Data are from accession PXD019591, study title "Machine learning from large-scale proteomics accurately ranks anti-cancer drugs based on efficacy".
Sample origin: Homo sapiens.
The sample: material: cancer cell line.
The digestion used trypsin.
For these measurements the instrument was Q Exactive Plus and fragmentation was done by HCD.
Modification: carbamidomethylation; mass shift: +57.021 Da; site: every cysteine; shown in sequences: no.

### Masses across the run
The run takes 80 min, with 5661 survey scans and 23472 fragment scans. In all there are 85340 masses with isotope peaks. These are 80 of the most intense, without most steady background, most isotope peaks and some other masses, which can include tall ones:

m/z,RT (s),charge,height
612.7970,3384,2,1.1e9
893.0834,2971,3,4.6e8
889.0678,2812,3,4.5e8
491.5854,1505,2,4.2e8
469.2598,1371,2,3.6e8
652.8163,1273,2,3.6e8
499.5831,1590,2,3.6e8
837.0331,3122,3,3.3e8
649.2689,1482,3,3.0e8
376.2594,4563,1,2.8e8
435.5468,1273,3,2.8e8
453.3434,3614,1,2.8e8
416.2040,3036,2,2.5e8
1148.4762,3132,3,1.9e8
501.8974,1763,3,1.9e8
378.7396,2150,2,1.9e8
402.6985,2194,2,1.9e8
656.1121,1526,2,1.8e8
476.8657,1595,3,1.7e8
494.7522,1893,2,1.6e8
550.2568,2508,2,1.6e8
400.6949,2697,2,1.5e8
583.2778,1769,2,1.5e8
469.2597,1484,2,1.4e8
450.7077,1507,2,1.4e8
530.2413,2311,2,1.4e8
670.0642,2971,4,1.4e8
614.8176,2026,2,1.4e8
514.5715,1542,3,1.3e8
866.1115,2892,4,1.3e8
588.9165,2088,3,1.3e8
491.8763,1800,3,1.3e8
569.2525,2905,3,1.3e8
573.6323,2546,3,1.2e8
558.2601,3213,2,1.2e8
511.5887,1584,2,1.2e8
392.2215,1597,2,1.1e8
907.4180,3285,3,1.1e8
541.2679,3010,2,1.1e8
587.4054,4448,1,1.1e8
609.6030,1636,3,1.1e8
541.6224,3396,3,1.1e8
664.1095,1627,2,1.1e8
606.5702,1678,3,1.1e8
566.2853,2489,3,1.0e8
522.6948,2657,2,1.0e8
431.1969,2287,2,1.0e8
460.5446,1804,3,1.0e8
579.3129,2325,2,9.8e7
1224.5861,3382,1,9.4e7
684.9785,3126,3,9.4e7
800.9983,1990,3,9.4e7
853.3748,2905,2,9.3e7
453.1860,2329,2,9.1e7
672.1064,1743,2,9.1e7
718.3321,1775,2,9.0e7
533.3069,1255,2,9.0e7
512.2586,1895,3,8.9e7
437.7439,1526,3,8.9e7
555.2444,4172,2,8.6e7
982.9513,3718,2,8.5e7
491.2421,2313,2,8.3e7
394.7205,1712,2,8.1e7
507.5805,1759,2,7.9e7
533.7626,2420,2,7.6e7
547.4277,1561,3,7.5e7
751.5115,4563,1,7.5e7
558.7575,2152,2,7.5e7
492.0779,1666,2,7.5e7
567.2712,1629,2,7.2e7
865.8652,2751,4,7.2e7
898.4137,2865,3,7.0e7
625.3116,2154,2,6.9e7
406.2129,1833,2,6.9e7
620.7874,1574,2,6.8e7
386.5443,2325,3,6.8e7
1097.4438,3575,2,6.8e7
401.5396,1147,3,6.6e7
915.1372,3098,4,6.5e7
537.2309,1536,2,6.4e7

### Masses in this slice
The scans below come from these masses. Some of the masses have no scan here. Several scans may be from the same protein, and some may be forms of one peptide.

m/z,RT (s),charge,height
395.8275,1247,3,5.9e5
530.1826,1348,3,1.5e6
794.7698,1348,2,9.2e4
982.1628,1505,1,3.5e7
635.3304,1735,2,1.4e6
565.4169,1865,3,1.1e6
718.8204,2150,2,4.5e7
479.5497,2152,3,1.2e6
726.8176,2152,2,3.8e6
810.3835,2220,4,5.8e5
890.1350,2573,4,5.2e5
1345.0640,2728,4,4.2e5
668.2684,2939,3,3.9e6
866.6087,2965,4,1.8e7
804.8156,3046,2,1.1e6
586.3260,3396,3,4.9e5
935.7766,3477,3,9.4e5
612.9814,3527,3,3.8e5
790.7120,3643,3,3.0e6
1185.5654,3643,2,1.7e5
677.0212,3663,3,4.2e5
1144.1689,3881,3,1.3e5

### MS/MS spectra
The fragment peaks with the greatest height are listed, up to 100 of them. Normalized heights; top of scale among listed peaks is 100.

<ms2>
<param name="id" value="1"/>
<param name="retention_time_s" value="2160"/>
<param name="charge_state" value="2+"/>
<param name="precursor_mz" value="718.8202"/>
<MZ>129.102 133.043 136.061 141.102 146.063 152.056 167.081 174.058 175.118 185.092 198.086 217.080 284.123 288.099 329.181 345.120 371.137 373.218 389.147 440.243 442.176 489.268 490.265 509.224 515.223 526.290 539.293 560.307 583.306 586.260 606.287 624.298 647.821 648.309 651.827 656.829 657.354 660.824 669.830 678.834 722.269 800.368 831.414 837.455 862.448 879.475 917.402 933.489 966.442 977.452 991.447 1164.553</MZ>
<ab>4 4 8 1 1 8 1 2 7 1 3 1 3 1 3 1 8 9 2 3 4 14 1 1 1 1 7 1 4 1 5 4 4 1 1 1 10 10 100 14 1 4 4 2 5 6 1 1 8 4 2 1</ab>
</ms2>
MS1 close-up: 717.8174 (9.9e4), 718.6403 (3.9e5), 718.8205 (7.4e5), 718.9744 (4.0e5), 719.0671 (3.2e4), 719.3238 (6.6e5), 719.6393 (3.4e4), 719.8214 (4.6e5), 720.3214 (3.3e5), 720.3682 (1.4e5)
Matches:
1) (ac)-MNTAPSRPS(ph)PTR (99%)
Protein: Nuclear receptor coactivator 5 (NCOA5, Q9HCD5)
Peak labels: 146.063 a1, 167.081 PS-H2O internal, 174.058 b1, 175.118 y1, 185.092 PS internal, 288.099 b2, 371.137 b3-H2O, 373.218 y3, 389.147 b3, 440.243 y8-H3PO4 2+, 442.176 b4-H2O, 539.293 y5-H3PO4, 583.306 y11-H3PO4 2+, 669.830 prec-H3PO4 2+, 800.368 b7, 879.475 y8-H3PO4, 966.442 b9-H3PO4, 977.452 y8

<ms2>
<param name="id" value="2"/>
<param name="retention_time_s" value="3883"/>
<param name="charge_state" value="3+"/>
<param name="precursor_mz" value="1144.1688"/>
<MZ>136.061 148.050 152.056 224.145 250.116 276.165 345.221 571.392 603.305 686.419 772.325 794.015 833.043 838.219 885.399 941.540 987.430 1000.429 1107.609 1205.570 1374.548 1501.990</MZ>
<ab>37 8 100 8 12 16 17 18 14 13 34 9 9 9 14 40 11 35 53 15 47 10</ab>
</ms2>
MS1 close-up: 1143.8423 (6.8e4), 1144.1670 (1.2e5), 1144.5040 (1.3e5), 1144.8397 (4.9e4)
Matches:
1) RDPSSNDIN(deam)GGMEPT(ph)PSTVSTPS(ph)PSADLLGLR with an M+1 precursor (90%)
Protein: AP-2 complex subunit alpha-1 (AP2A1, O95782)
Peak labels: 345.221 y3, 571.392 y5, 603.305 y11 2+, 686.419 y6, 772.325 b7, 885.399 b8, 941.540 y9, 1000.429 b9, 1107.609 y11-H3PO4, 1205.570 y11, 1374.548 b13

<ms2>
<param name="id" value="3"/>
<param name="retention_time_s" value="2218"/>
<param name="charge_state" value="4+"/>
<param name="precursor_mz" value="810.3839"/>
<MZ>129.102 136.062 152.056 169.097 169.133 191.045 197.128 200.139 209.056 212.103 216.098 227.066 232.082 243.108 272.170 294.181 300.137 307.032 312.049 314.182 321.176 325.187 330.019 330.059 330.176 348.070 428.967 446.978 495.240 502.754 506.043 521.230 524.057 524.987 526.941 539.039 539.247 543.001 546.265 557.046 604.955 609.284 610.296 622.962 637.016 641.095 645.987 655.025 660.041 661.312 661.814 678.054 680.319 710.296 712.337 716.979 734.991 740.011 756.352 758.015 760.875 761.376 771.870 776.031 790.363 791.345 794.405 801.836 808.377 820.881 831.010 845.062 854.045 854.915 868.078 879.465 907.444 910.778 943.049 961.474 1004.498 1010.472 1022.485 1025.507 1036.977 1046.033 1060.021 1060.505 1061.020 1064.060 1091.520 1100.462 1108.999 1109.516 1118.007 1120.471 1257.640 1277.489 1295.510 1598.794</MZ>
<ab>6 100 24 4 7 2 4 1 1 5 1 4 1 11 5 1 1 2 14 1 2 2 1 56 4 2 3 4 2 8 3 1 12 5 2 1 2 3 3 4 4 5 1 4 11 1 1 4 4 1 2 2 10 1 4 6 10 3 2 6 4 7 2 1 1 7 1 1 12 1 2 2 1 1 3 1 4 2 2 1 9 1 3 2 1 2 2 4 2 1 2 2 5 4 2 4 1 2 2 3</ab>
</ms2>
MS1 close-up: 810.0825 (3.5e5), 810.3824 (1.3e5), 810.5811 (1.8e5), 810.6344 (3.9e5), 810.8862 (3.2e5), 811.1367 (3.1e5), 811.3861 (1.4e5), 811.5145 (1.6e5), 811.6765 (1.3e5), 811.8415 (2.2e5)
Matches:
1) GGQVSLTVHGTQQVHS(ph)PPEQSPVQANSSSSK (75%)
2) GGQVSLTVHGT(ph)QQVHSPPEQSPVQANSSSSK (5%)
Protein: MHC class II regulatory factor RFX1 (RFX1, P22670)
Peak labels (top candidate): 129.102 y1-H2O, 243.108 b3, 321.176 y3, 495.240 y5, 502.754 y10 2+, 546.265 y11 2+, 609.284 y6, 610.296 y12 2+, 680.319 y7, 771.870 y15 2+, 790.363 y8-H2O, 791.345 y8-NH3, 808.377 y8, 879.465 b9, 907.444 y9, 961.474 b19-H3PO4 2+, 1004.498 y10, 1010.472 b19 2+, 1025.507 b20-H3PO4 2+, 1091.520 y11, 1108.999 b21-H2O 2+, 1118.007 b21 2+, 1598.794 b16-H3PO4

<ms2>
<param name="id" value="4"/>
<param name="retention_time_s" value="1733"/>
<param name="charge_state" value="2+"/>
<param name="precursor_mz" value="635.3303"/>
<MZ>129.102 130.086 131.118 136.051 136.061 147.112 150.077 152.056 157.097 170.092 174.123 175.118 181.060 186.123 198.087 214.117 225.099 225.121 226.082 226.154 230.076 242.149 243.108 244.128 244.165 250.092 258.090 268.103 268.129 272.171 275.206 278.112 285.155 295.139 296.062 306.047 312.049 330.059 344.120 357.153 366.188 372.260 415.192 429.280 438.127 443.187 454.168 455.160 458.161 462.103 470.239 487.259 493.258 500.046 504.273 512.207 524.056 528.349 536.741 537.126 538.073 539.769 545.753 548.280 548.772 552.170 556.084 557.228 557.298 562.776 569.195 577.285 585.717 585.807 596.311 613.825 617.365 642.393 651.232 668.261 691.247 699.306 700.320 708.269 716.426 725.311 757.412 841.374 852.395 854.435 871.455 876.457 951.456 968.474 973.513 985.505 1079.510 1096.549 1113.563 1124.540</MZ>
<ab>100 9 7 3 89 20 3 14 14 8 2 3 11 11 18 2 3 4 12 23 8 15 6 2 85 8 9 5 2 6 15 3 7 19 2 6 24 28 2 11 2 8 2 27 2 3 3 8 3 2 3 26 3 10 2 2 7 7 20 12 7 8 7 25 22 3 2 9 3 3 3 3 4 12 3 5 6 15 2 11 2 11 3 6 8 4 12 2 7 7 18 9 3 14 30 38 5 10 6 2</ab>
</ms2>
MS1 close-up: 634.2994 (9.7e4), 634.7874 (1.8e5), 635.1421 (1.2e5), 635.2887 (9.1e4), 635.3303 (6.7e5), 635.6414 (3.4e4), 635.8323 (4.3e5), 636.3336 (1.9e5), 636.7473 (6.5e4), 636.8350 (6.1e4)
Matches:
1) (carb)-IQNNDNVGKPK (90%)
Protein: Serine/arginine-rich splicing factor 4 (SRSF4, Q08170)
Peak labels: 129.102 a1, 130.086 y1-NH3, 147.112 y1, 157.097 b1, 186.123 GK internal, 214.117 NV internal, 226.154 y2-H2O, 230.076 ND internal, 243.108 QN internal, 244.165 y2, 268.129 b2-NH3, 285.155 b2, 344.120 NND internal, 357.153 QNN internal, 372.260 y3, 429.280 y4, 443.187 NDNV internal, 458.161 NNDN internal, 493.258 y9 2+, 528.349 y5, 548.280 y10-H2O 2+, 548.772 y10-NH3 2+, 642.393 y6, 757.412 y7, 841.374 b7, 854.435 y8-NH3, 871.455 y8, 968.474 y9-NH3, 985.505 y9, 1113.563 y10

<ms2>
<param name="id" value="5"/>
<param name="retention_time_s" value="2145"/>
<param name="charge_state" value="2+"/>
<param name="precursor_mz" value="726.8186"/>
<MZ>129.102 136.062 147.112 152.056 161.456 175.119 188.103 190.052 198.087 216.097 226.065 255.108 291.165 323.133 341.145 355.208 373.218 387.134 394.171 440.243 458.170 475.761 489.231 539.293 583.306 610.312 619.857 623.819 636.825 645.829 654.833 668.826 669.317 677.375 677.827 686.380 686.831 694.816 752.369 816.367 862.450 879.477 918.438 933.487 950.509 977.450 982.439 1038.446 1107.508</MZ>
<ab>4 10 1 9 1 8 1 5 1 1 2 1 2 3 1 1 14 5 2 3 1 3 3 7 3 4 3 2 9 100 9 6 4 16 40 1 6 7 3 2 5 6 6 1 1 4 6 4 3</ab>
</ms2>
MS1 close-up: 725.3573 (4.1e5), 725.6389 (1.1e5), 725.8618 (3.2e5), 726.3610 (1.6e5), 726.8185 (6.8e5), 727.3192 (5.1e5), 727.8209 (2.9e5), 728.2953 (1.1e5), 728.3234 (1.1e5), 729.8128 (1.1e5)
Relative to scan 1, the neutral mass is about 16.00 Da heavier. The peaks in common include that scan's y1, y3 and y8. Shifted by that mass: that scan's b1 to 190.052, b7 to 816.367.
Matches:
1) (ac)-M(ox)NTAPSRPS(ph)PTR (99%)
Protein: Nuclear receptor coactivator 5 (NCOA5, Q9HCD5)
Peak labels: 175.119 y1, 190.052 b1, 341.145 b3-CH4SO, 355.208 y3-H2O, 373.218 y3, 387.134 b3-H2O, 440.243 y8-H3PO4 2+, 458.170 b4-H2O, 475.761 y9-H3PO4 2+, 489.231 y8 2+, 539.293 y5-H3PO4, 583.306 y11-H3PO4 2+, 677.827 prec-H3PO4 2+, 694.816 prec-CH4SO 2+, 752.369 b7-CH4SO, 816.367 b7, 879.477 y8-H3PO4, 950.509 y9-H3PO4, 977.450 y8, 982.439 b9-H3PO4

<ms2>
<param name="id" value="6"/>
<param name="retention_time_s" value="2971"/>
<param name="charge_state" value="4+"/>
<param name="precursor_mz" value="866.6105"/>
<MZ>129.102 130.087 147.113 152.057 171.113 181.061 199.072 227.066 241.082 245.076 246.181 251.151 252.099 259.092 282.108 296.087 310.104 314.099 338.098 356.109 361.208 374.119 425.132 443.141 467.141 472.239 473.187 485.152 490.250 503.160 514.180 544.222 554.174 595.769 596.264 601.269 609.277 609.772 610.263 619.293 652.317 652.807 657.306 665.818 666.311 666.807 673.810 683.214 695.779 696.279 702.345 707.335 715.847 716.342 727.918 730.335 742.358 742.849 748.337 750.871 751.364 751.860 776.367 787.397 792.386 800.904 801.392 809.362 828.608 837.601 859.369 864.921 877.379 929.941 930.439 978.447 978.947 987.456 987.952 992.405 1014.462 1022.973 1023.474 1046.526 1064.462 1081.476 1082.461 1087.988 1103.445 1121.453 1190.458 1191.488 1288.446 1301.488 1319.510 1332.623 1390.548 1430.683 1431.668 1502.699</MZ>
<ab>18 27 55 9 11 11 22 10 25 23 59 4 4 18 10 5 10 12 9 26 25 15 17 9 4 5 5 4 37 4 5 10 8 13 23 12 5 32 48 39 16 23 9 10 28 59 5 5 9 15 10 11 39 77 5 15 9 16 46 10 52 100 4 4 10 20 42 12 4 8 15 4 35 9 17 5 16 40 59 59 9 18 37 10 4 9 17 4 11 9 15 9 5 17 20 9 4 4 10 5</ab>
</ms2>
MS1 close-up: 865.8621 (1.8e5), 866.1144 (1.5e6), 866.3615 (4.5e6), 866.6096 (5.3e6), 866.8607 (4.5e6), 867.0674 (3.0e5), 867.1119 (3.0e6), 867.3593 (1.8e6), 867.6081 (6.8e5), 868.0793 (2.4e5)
Matches: unassigned

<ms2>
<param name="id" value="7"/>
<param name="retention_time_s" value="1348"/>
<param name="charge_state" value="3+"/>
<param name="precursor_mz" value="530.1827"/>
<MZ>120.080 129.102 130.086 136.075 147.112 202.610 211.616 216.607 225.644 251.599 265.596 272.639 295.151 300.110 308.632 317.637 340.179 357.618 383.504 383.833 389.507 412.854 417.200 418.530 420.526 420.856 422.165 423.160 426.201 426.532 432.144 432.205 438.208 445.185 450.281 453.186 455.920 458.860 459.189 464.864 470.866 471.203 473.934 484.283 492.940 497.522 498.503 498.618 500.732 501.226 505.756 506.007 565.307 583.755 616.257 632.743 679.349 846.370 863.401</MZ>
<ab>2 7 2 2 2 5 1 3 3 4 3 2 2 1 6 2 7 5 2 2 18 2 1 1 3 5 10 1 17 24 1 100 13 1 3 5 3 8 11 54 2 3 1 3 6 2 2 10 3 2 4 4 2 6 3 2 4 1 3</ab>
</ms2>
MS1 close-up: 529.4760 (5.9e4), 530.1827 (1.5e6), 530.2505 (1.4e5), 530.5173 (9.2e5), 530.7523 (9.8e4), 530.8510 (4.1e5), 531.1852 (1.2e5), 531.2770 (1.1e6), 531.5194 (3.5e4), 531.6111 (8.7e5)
Matches:
1) S(ph)RS(ph)HS(ph)DNDRFK (98%)
Protein: Serine/arginine-rich splicing factor 10 (SRSF10, O75494)
Peak labels: 120.080 imm. F, 129.102 y1-H2O, 130.086 y1-NH3, 147.112 y1, 225.644 y3 2+, 265.596 b4-H3PO4 2+, 340.179 y5 2+, 432.205 y7-H3PO4 2+, 450.281 y3, 497.522 prec-H3PO4 3+, 500.732 y8-H3PO4 2+, 565.307 y4, 679.349 y5, 863.401 y7-H3PO4

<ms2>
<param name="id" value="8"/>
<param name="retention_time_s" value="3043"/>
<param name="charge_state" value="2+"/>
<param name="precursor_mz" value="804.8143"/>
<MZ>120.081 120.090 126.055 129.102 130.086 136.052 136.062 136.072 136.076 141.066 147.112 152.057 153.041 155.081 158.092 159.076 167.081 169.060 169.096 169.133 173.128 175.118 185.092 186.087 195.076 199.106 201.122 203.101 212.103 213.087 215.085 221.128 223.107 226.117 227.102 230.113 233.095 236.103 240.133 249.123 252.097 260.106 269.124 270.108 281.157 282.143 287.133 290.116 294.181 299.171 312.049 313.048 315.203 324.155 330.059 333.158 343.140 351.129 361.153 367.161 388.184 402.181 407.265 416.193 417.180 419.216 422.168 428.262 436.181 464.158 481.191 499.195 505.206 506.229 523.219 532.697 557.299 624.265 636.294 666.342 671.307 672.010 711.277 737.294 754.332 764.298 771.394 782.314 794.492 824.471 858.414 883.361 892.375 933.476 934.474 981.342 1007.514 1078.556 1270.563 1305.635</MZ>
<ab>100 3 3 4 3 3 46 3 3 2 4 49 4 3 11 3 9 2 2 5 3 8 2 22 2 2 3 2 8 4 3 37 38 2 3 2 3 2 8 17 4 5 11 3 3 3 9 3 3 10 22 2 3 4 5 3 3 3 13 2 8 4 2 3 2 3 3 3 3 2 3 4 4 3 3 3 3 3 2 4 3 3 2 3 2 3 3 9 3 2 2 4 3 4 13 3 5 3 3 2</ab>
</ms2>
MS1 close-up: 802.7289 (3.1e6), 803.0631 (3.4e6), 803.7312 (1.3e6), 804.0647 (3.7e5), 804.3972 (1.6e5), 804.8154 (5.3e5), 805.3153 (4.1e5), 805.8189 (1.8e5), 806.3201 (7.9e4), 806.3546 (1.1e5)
Matches:
1) AGMTSS(ph)PDATTGQTFG (50%)
2) AGMTSSPDAT(ph)TGQTFG (25%)
3) AGMTSSPDATT(ph)GQTFG (10%)
4) AGMTS(ph)SPDATTGQTFG (5%)
Protein: Zinc finger protein 148 (ZNF148, Q9UQR1)
Peak labels (top candidate): 120.081 imm. F, 223.107 y2, 260.106 b3, 269.124 TGQ-H2O internal, 287.133 TGQ internal, 290.116 GMT internal, 324.155 y3, 333.158 a4, 343.140 b4-H2O, 361.153 b4, 388.184 TTGQ internal, 981.342 b10-H2O

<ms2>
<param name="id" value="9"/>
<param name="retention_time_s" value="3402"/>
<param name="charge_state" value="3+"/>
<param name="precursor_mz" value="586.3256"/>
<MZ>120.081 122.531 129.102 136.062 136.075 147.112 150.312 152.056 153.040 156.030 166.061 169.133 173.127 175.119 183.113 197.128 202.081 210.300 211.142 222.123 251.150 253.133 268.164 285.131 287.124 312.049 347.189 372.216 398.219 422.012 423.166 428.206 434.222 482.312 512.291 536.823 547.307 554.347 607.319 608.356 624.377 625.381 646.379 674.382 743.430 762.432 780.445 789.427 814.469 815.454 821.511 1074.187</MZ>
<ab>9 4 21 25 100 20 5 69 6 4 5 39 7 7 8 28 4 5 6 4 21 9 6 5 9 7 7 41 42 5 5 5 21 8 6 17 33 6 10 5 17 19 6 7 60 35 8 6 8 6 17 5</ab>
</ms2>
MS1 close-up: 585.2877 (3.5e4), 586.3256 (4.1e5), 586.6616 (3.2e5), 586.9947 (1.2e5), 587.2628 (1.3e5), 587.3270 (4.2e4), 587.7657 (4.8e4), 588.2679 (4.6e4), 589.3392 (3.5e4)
Matches:
1) IHFPLATYAPVISAEK (99%)
Protein: Tubulin alpha-1B chain (TUBA1B, P68363) (or a close relative)
Peak labels: 120.081 imm. F, 129.102 y1-H2O, 136.075 imm. Y, 147.112 y1, 169.133 PV-CO internal, 197.128 PV internal, 211.142 PL internal, 251.150 b2, 268.164 APV internal, 347.189 y3, 372.216 y7 2+, 398.219 b3, 434.222 y4, 547.307 y5, 608.356 b5, 646.379 y6, 743.430 y7, 762.432 b7-H2O, 780.445 b7, 814.469 y8

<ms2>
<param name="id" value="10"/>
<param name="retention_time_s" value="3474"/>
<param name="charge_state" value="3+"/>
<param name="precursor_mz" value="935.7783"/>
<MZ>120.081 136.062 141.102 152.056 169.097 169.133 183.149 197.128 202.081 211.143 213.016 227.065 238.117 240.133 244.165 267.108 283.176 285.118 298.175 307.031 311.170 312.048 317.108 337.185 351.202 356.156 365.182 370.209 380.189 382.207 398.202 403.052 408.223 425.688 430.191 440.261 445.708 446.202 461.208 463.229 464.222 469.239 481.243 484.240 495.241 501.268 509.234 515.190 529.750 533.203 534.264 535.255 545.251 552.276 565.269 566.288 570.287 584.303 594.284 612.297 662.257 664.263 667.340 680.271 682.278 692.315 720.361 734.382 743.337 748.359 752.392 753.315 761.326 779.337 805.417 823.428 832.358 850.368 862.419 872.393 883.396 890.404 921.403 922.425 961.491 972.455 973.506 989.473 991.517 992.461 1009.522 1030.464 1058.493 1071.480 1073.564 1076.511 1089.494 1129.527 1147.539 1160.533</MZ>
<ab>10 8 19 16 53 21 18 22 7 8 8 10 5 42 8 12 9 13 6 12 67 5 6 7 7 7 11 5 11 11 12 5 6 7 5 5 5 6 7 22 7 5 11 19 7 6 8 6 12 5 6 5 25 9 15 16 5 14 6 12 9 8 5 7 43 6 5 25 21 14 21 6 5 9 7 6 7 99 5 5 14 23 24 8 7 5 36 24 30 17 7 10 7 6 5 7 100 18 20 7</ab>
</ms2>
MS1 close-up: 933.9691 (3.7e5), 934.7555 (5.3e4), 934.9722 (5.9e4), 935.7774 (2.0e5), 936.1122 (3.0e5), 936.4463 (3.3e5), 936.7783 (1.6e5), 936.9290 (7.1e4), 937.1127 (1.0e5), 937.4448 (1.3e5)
Matches:
1) PISADQMFVSAPVNSTAPAAPAPSSS(ph)PK (75%)
2) PISADQMFVSAPVNSTAPAAPAPSS(ph)SPK (20%)
Protein: Zinc finger protein 592 (ZNF592, Q92610)
Peak labels (top candidate): 120.081 imm. F, 141.102 AP-CO internal, 169.097 AP internal, 169.133 PV-CO internal, 183.149 a2, 197.128 PV internal, 202.081 NS internal, 211.143 b2, 240.133 APA internal, 244.165 y2, 298.175 b3, 311.170 PVN internal, 337.185 PAAP internal, 351.202 b4-H2O, 382.207 APVN internal, 398.202 PVNS internal, 408.223 PAAPA internal, 425.688 y8 2+, 461.208 y9 2+, 484.240 b5, 545.251 y11 2+, 570.287 PVNSTA internal, 584.303 y6-H3PO4, 594.284 b6-H2O, 612.297 b6, 664.263 y6-H2O, 682.278 y6, 743.337 b7, 752.392 y8-H3PO4, 753.315 y7, 823.428 y9-H3PO4, 832.358 y8-H2O, 850.368 y8, 872.393 b8-H2O, 890.404 b8, 921.403 y9, 972.455 b9-NH3, 989.473 b9, 991.517 y11-H3PO4, 1058.493 b10-H2O, 1071.480 y11-H2O, 1076.511 b10, 1089.494 y11, 1129.527 b11-H2O, 1147.539 b11, 1160.533 y12

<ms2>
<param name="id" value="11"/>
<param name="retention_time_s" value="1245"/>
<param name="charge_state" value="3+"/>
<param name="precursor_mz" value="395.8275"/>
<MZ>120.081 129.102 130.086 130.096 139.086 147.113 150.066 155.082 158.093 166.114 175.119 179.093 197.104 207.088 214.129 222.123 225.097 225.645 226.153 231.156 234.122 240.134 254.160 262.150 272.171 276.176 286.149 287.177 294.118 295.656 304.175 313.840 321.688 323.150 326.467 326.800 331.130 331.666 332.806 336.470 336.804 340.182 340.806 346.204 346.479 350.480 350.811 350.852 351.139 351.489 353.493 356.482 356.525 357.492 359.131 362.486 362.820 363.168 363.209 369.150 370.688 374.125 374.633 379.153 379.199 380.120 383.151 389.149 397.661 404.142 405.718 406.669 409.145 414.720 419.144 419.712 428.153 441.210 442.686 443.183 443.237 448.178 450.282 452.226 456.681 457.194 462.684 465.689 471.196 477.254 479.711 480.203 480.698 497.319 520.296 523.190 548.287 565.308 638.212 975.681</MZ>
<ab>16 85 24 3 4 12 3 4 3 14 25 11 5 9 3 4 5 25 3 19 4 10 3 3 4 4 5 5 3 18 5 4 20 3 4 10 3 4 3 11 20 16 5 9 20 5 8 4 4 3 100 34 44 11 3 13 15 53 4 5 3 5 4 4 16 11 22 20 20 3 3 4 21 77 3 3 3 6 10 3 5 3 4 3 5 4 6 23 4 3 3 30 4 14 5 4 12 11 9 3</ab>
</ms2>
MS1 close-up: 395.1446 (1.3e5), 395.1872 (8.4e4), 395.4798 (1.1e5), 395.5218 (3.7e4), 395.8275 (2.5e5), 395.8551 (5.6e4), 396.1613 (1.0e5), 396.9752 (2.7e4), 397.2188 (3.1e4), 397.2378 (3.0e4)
Compared with scan 7, this peptide measures about 403.07 Da lighter. Shared peaks include that scan's y1, y3, y3 2+, y4 and y5 2+.
Matches:
1) S(ph)HSDNDRFK (65%)
2) SHS(ph)DNDRFK (35%)
Protein: Serine/arginine-rich splicing factor 10 (SRSF10, O75494)
Peak labels (top candidate): 120.081 imm. F, 129.102 y1-H2O, 130.086 y1-NH3, 147.113 y1, 207.088 b2-H3PO4, 225.645 y3 2+, 294.118 b3-H3PO4, 331.666 y5-NH3 2+, 340.182 y5 2+, 363.168 prec-H3PO4 3+, 397.661 b7-H3PO4 2+, 409.145 b4-H3PO4, 441.210 y7 2+, 450.282 y3, 471.196 b8-H3PO4 2+, 523.190 b5-H3PO4, 548.287 y4-NH3, 565.308 y4, 638.212 b6-H3PO4

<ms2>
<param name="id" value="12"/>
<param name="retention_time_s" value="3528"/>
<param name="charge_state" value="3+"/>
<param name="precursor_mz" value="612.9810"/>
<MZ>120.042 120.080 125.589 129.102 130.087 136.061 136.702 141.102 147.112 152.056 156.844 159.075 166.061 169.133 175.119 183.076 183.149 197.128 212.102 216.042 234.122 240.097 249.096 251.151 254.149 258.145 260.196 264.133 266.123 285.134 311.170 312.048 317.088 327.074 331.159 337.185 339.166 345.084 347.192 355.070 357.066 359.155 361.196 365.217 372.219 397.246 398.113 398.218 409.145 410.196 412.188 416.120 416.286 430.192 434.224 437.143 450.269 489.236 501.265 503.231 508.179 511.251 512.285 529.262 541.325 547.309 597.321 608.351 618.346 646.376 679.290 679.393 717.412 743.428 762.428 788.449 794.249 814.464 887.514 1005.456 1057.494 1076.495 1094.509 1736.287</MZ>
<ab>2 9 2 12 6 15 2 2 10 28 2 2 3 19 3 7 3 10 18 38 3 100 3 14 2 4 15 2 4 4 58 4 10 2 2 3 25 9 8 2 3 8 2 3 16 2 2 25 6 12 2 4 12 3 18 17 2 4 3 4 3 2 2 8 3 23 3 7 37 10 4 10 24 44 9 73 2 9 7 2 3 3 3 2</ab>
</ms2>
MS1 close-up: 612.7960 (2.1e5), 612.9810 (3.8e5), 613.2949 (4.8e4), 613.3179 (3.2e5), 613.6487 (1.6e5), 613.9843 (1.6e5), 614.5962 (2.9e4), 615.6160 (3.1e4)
Against scan 9, the neutral mass is about 79.97 Da heavier. Recurring here: that scan's y1, y3, y4, y5, y6, y7, y7 2+ and y8.
Matches:
1) IHFPLATY(ph)APVISAEK (95%)
Protein: Tubulin alpha-1B chain (TUBA1B, P68363) (or a close relative)
Peak labels: 120.080 imm. F, 129.102 y1-H2O, 130.087 y1-NH3, 147.112 y1, 216.042 imm. Y(ph), 251.151 b2, 258.145 y2-H2O, 347.192 y3, 372.219 y7 2+, 397.246 PVIS internal, 398.113 ATY(ph)-H2O internal, 398.218 b3, 416.120 ATY(ph) internal, 434.224 y4, 503.231 b8-H2O 2+, 547.309 y5, 597.321 PVISAE internal, 608.351 b5, 646.376 y6, 679.393 b6, 743.428 y7, 762.428 b7-H2O, 814.464 y8, 1005.456 b8-H2O, 1057.494 y9, 1076.495 b9-H2O, 1094.509 b9

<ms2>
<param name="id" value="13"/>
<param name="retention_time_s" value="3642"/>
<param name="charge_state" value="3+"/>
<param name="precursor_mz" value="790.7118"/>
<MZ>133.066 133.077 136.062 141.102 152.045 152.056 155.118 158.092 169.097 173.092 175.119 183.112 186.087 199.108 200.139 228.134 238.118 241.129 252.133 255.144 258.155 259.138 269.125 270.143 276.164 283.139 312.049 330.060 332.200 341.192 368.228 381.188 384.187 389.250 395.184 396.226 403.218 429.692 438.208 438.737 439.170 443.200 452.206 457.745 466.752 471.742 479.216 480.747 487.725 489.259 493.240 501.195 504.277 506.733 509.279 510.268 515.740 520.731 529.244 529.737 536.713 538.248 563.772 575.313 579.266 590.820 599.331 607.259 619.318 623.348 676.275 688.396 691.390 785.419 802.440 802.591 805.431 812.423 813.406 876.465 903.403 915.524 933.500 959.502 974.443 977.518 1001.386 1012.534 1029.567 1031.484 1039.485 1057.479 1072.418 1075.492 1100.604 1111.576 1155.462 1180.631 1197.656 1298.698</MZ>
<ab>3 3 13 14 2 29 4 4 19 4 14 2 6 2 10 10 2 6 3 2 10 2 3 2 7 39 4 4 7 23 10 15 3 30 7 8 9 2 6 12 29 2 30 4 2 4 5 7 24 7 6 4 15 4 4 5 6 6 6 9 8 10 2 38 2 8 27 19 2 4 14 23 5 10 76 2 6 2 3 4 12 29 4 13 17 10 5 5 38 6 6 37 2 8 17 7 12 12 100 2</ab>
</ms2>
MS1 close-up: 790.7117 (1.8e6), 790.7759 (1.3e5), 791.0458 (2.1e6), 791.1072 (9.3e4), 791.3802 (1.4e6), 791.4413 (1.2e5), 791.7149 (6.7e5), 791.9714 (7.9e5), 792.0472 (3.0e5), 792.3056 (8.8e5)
Matches:
1) TRT(ph)PAS(ph)INATPANINLADLTR (99%)
Protein: Transcription elongation factor SPT6 (SUPT6H, Q7KZ85)
Peak labels: 141.102 PA-CO internal, 158.092 y1-NH3, 169.097 PA internal, 173.092 AT internal, 175.119 y1, 186.087 NA internal, 199.108 TP internal, 200.139 IN-CO internal, 228.134 IN internal, 241.129 b2-NH3, 252.133 ATP-H2O internal, 255.144 b5-H3PO4 2+, 258.155 b2, 259.138 y2-NH3, 270.143 ATP internal, 276.164 y2, 283.139 PAN internal, 341.192 b3-H3PO4, 384.187 NATP internal, 389.250 y3, 395.184 b7-H3PO4 2+, 396.226 PANI internal, 439.170 b3, 452.206 b8-H3PO4 2+, 487.725 b9-H3PO4 2+, 501.195 b8 2+, 504.277 y4, 509.279 b5-H3PO4, 510.268 PANIN internal, 536.713 b9 2+, 538.248 b10-H3PO4 2+, 575.313 y5, 579.266 a5, 590.820 y11-NH3 2+, 599.331 y11 2+, 607.259 b5, 623.348 PANINL internal, 676.275 b6-H3PO4, 688.396 y6, 785.419 y7-NH3, 802.440 y7, 903.403 b8-H3PO4, 915.524 y8, 974.443 b9-H3PO4, 1001.386 b8, 1012.534 y9-NH3, 1029.567 y9, 1072.418 b9, 1075.492 b10-H3PO4, 1100.604 y10, 1155.462 b10-H2O, 1180.631 y11-NH3, 1197.656 y11, 1298.698 y12

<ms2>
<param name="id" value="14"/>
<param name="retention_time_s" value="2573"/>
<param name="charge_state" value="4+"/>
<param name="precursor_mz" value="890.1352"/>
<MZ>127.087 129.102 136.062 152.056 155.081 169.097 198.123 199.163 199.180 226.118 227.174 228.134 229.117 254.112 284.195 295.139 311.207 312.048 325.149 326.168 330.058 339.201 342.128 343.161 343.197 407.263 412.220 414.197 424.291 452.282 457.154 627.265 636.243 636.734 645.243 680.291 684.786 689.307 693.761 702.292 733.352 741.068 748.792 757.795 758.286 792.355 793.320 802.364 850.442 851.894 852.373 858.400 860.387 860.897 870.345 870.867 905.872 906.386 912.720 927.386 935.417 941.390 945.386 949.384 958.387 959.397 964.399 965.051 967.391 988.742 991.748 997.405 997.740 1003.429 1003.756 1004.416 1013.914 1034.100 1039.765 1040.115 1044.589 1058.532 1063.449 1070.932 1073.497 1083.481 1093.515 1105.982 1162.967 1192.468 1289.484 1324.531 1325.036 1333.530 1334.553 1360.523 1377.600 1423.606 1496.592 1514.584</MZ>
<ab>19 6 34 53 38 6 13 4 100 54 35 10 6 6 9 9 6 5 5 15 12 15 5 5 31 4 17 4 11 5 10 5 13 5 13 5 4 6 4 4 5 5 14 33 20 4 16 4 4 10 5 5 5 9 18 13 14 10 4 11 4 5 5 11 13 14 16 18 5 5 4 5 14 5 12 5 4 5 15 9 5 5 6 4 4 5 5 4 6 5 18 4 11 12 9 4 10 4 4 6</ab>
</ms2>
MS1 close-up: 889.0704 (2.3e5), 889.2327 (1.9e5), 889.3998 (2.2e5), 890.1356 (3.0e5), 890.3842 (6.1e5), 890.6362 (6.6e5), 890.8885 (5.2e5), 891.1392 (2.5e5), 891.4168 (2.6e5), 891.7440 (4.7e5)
Matches:
1) LLGPAPEDDGGHNDHSQPQASQDQDSHTLS(ph)PQV (70%)
2) LLGPAPEDDGGHNDHSQPQASQDQDS(ph)HTLSPQV (10%)
3) LLGPAPEDDGGHNDHSQPQASQDQDSHT(ph)LSPQV (5%)
Protein: Zinc finger protein 592 (ZNF592, Q92610)
Peak labels (top candidate): 199.180 a2, 226.118 GPA internal, 227.174 b2, 228.134 y2-H2O, 229.117 y2-NH3, 284.195 b3, 326.168 y3-NH3, 339.201 LGPA internal, 342.128 PED internal, 343.197 y3, 412.220 y4-H3PO4, 424.291 a5, 452.282 b5, 457.154 PEDD internal, 627.265 PQASQD internal, 645.243 y11-NH3 2+, 850.442 y8-H3PO4, 860.387 y16-H3PO4 2+, 870.867 b17 2+, 945.386 b27 3+, 964.399 y17-H2O 2+, 1063.449 y9, 1093.515 y10-H3PO4, 1289.484 y11-NH3, 1496.592 y27-NH3 2+

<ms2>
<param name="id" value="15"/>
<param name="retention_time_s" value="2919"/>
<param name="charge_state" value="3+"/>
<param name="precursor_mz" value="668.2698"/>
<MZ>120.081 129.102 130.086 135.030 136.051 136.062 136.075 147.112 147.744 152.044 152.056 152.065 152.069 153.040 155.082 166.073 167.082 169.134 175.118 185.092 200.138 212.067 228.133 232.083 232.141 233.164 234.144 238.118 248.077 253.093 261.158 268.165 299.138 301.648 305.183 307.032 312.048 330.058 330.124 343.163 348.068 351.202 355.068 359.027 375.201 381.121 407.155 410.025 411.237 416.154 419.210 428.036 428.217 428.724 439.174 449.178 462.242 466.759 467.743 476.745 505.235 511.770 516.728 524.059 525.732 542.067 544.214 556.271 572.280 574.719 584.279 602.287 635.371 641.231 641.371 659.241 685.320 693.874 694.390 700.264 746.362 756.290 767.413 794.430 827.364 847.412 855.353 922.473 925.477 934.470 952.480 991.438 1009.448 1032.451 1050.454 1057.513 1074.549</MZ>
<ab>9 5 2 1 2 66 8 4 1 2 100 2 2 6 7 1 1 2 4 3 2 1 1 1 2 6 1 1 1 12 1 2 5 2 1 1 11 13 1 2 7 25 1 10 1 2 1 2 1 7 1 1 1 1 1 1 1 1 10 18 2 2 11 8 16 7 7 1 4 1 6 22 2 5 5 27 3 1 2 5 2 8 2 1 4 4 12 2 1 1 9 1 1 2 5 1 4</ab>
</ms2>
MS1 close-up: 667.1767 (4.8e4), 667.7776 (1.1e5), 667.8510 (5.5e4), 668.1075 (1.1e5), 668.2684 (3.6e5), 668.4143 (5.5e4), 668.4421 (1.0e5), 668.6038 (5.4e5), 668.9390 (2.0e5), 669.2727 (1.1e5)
Matches:
1) DHYQDPVPGIT(ph)PSS(ph)SSR (25%)
2) DHYQDPVPGIT(ph)PS(ph)SSSR (25%)
3) DHYQDPVPGIT(ph)PSSS(ph)SR (25%)
4) DHYQDPVPGIT(ph)PSSSS(ph)R (20%)
Protein: Transcription elongation factor SPT6 (SUPT6H, Q7KZ85)
Peak labels (top candidate): 136.075 imm. Y, 175.118 y1, 253.093 b2, 268.165 PGI internal, 301.648 y6-H3PO4 2+, 330.124 b5 2+, 351.202 PVPG internal, 407.155 YQD internal, 416.154 b3, 449.178 PGIT(ph) internal, 505.235 y5-H3PO4, 525.732 y10-H3PO4 2+, 544.214 b4, 574.719 y10 2+, 602.287 y6-H3PO4, 641.231 b5-H2O, 659.241 b5, 700.264 y6, 756.290 b6, 827.364 a7, 855.353 b7, 1050.454 y10-H3PO4

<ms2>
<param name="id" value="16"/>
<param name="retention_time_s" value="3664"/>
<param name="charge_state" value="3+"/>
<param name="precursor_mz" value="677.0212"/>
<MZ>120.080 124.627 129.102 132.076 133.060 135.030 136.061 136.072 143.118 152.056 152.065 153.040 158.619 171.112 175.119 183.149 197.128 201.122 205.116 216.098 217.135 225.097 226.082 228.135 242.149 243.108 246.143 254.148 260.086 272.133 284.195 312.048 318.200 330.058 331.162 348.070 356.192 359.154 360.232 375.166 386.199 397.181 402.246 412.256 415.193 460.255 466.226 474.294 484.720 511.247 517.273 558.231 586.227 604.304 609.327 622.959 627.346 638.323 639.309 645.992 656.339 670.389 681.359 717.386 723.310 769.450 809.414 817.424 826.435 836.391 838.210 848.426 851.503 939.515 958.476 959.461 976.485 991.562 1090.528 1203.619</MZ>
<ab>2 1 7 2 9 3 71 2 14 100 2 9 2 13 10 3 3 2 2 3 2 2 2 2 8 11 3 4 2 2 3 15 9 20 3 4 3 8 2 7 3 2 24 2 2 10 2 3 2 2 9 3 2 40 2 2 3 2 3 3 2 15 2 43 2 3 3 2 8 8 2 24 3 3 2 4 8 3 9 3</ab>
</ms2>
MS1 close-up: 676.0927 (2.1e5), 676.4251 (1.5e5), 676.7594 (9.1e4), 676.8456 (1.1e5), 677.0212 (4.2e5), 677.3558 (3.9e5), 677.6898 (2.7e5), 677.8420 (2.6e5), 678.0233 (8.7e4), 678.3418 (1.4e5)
Matches:
1) AVLQNTAQINQMLSDLNR (99%)
Protein: MHC class II regulatory factor RFX1 (RFX1, P22670)
Peak labels: 143.118 a2, 171.112 b2, 175.119 y1, 272.133 y2-NH3, 284.195 b3, 356.192 LQN internal, 402.246 y3, 412.256 b4, 415.193 QNTA internal, 517.273 y4, 604.304 y5, 609.327 b6-H2O, 627.346 b6, 681.359 b7-NH3, 717.386 y6, 809.414 y14 2+, 826.435 b8, 848.426 y7, 939.515 b9, 958.476 y8-H2O, 959.461 y8-NH3, 976.485 y8, 1090.528 y9, 1203.619 y10

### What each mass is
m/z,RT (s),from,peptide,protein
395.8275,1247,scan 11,S(ph)HSDNDRFK (site uncertain),SRSF10
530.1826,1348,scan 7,S(ph)RS(ph)HS(ph)DNDRFK,SRSF10
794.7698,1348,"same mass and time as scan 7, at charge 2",S(ph)RS(ph)HS(ph)DNDRFK,SRSF10
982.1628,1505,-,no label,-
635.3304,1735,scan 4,(carb)-IQNNDNVGKPK,SRSF4
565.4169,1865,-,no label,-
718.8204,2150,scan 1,(ac)-MNTAPSRPS(ph)PTR,NCOA5
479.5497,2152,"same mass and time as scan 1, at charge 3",(ac)-MNTAPSRPS(ph)PTR,NCOA5
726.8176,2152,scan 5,(ac)-M(ox)NTAPSRPS(ph)PTR,NCOA5
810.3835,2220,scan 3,GGQVSLTVHGTQQVHS(ph)PPEQSPVQANSSSSK (site uncertain),RFX1
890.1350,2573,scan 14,LLGPAPEDDGGHNDHSQPQASQDQDSHTLS(ph)PQV (site uncertain),ZNF592
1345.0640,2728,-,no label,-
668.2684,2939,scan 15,DHYQDPVPGIT(ph)PSS(ph)SSR (site uncertain),SUPT6H
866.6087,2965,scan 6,no label,-
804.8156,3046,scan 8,AGMTSS(ph)PDATTGQTFG (site uncertain),ZNF148
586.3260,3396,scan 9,IHFPLATYAPVISAEK,TUBA1B (or a close relative)
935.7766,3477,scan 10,PISADQMFVSAPVNSTAPAAPAPSSS(ph)PK (site uncertain),ZNF592
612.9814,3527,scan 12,IHFPLATY(ph)APVISAEK,TUBA1B (or a close relative)
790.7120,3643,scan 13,TRT(ph)PAS(ph)INATPANINLADLTR,SUPT6H
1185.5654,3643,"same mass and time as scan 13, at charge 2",TRT(ph)PAS(ph)INATPANINLADLTR,SUPT6H
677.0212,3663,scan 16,AVLQNTAQINQMLSDLNR,RFX1
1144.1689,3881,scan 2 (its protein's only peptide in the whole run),RDPSSNDIN(deam)GGMEPT(ph)PSTVSTPS(ph)PSADLLGLR with an M+1 precursor,AP2A1 (rests on one peptide)

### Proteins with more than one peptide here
- Scans 3 and 16: 2 peptides of MHC class II regulatory factor RFX1 (RFX1, P22670). These scans cover residues 189-219 and 763-780 of its 979 residues.
- Scans 7 and 11: 2 peptides of Serine/arginine-rich splicing factor 10 (SRSF10, O75494). These scans cover residues 156-166 of its 262 residues.
- Scans 10 and 14: 2 peptides of Zinc finger protein 592 (ZNF592, Q92610). These scans cover residues 655-682 and 1235-1267 of its 1267 residues.
- Scans 13 and 15: 2 peptides of Transcription elongation factor SPT6 (SUPT6H, Q7KZ85). These scans cover residues 1513-1550 of its 1726 residues.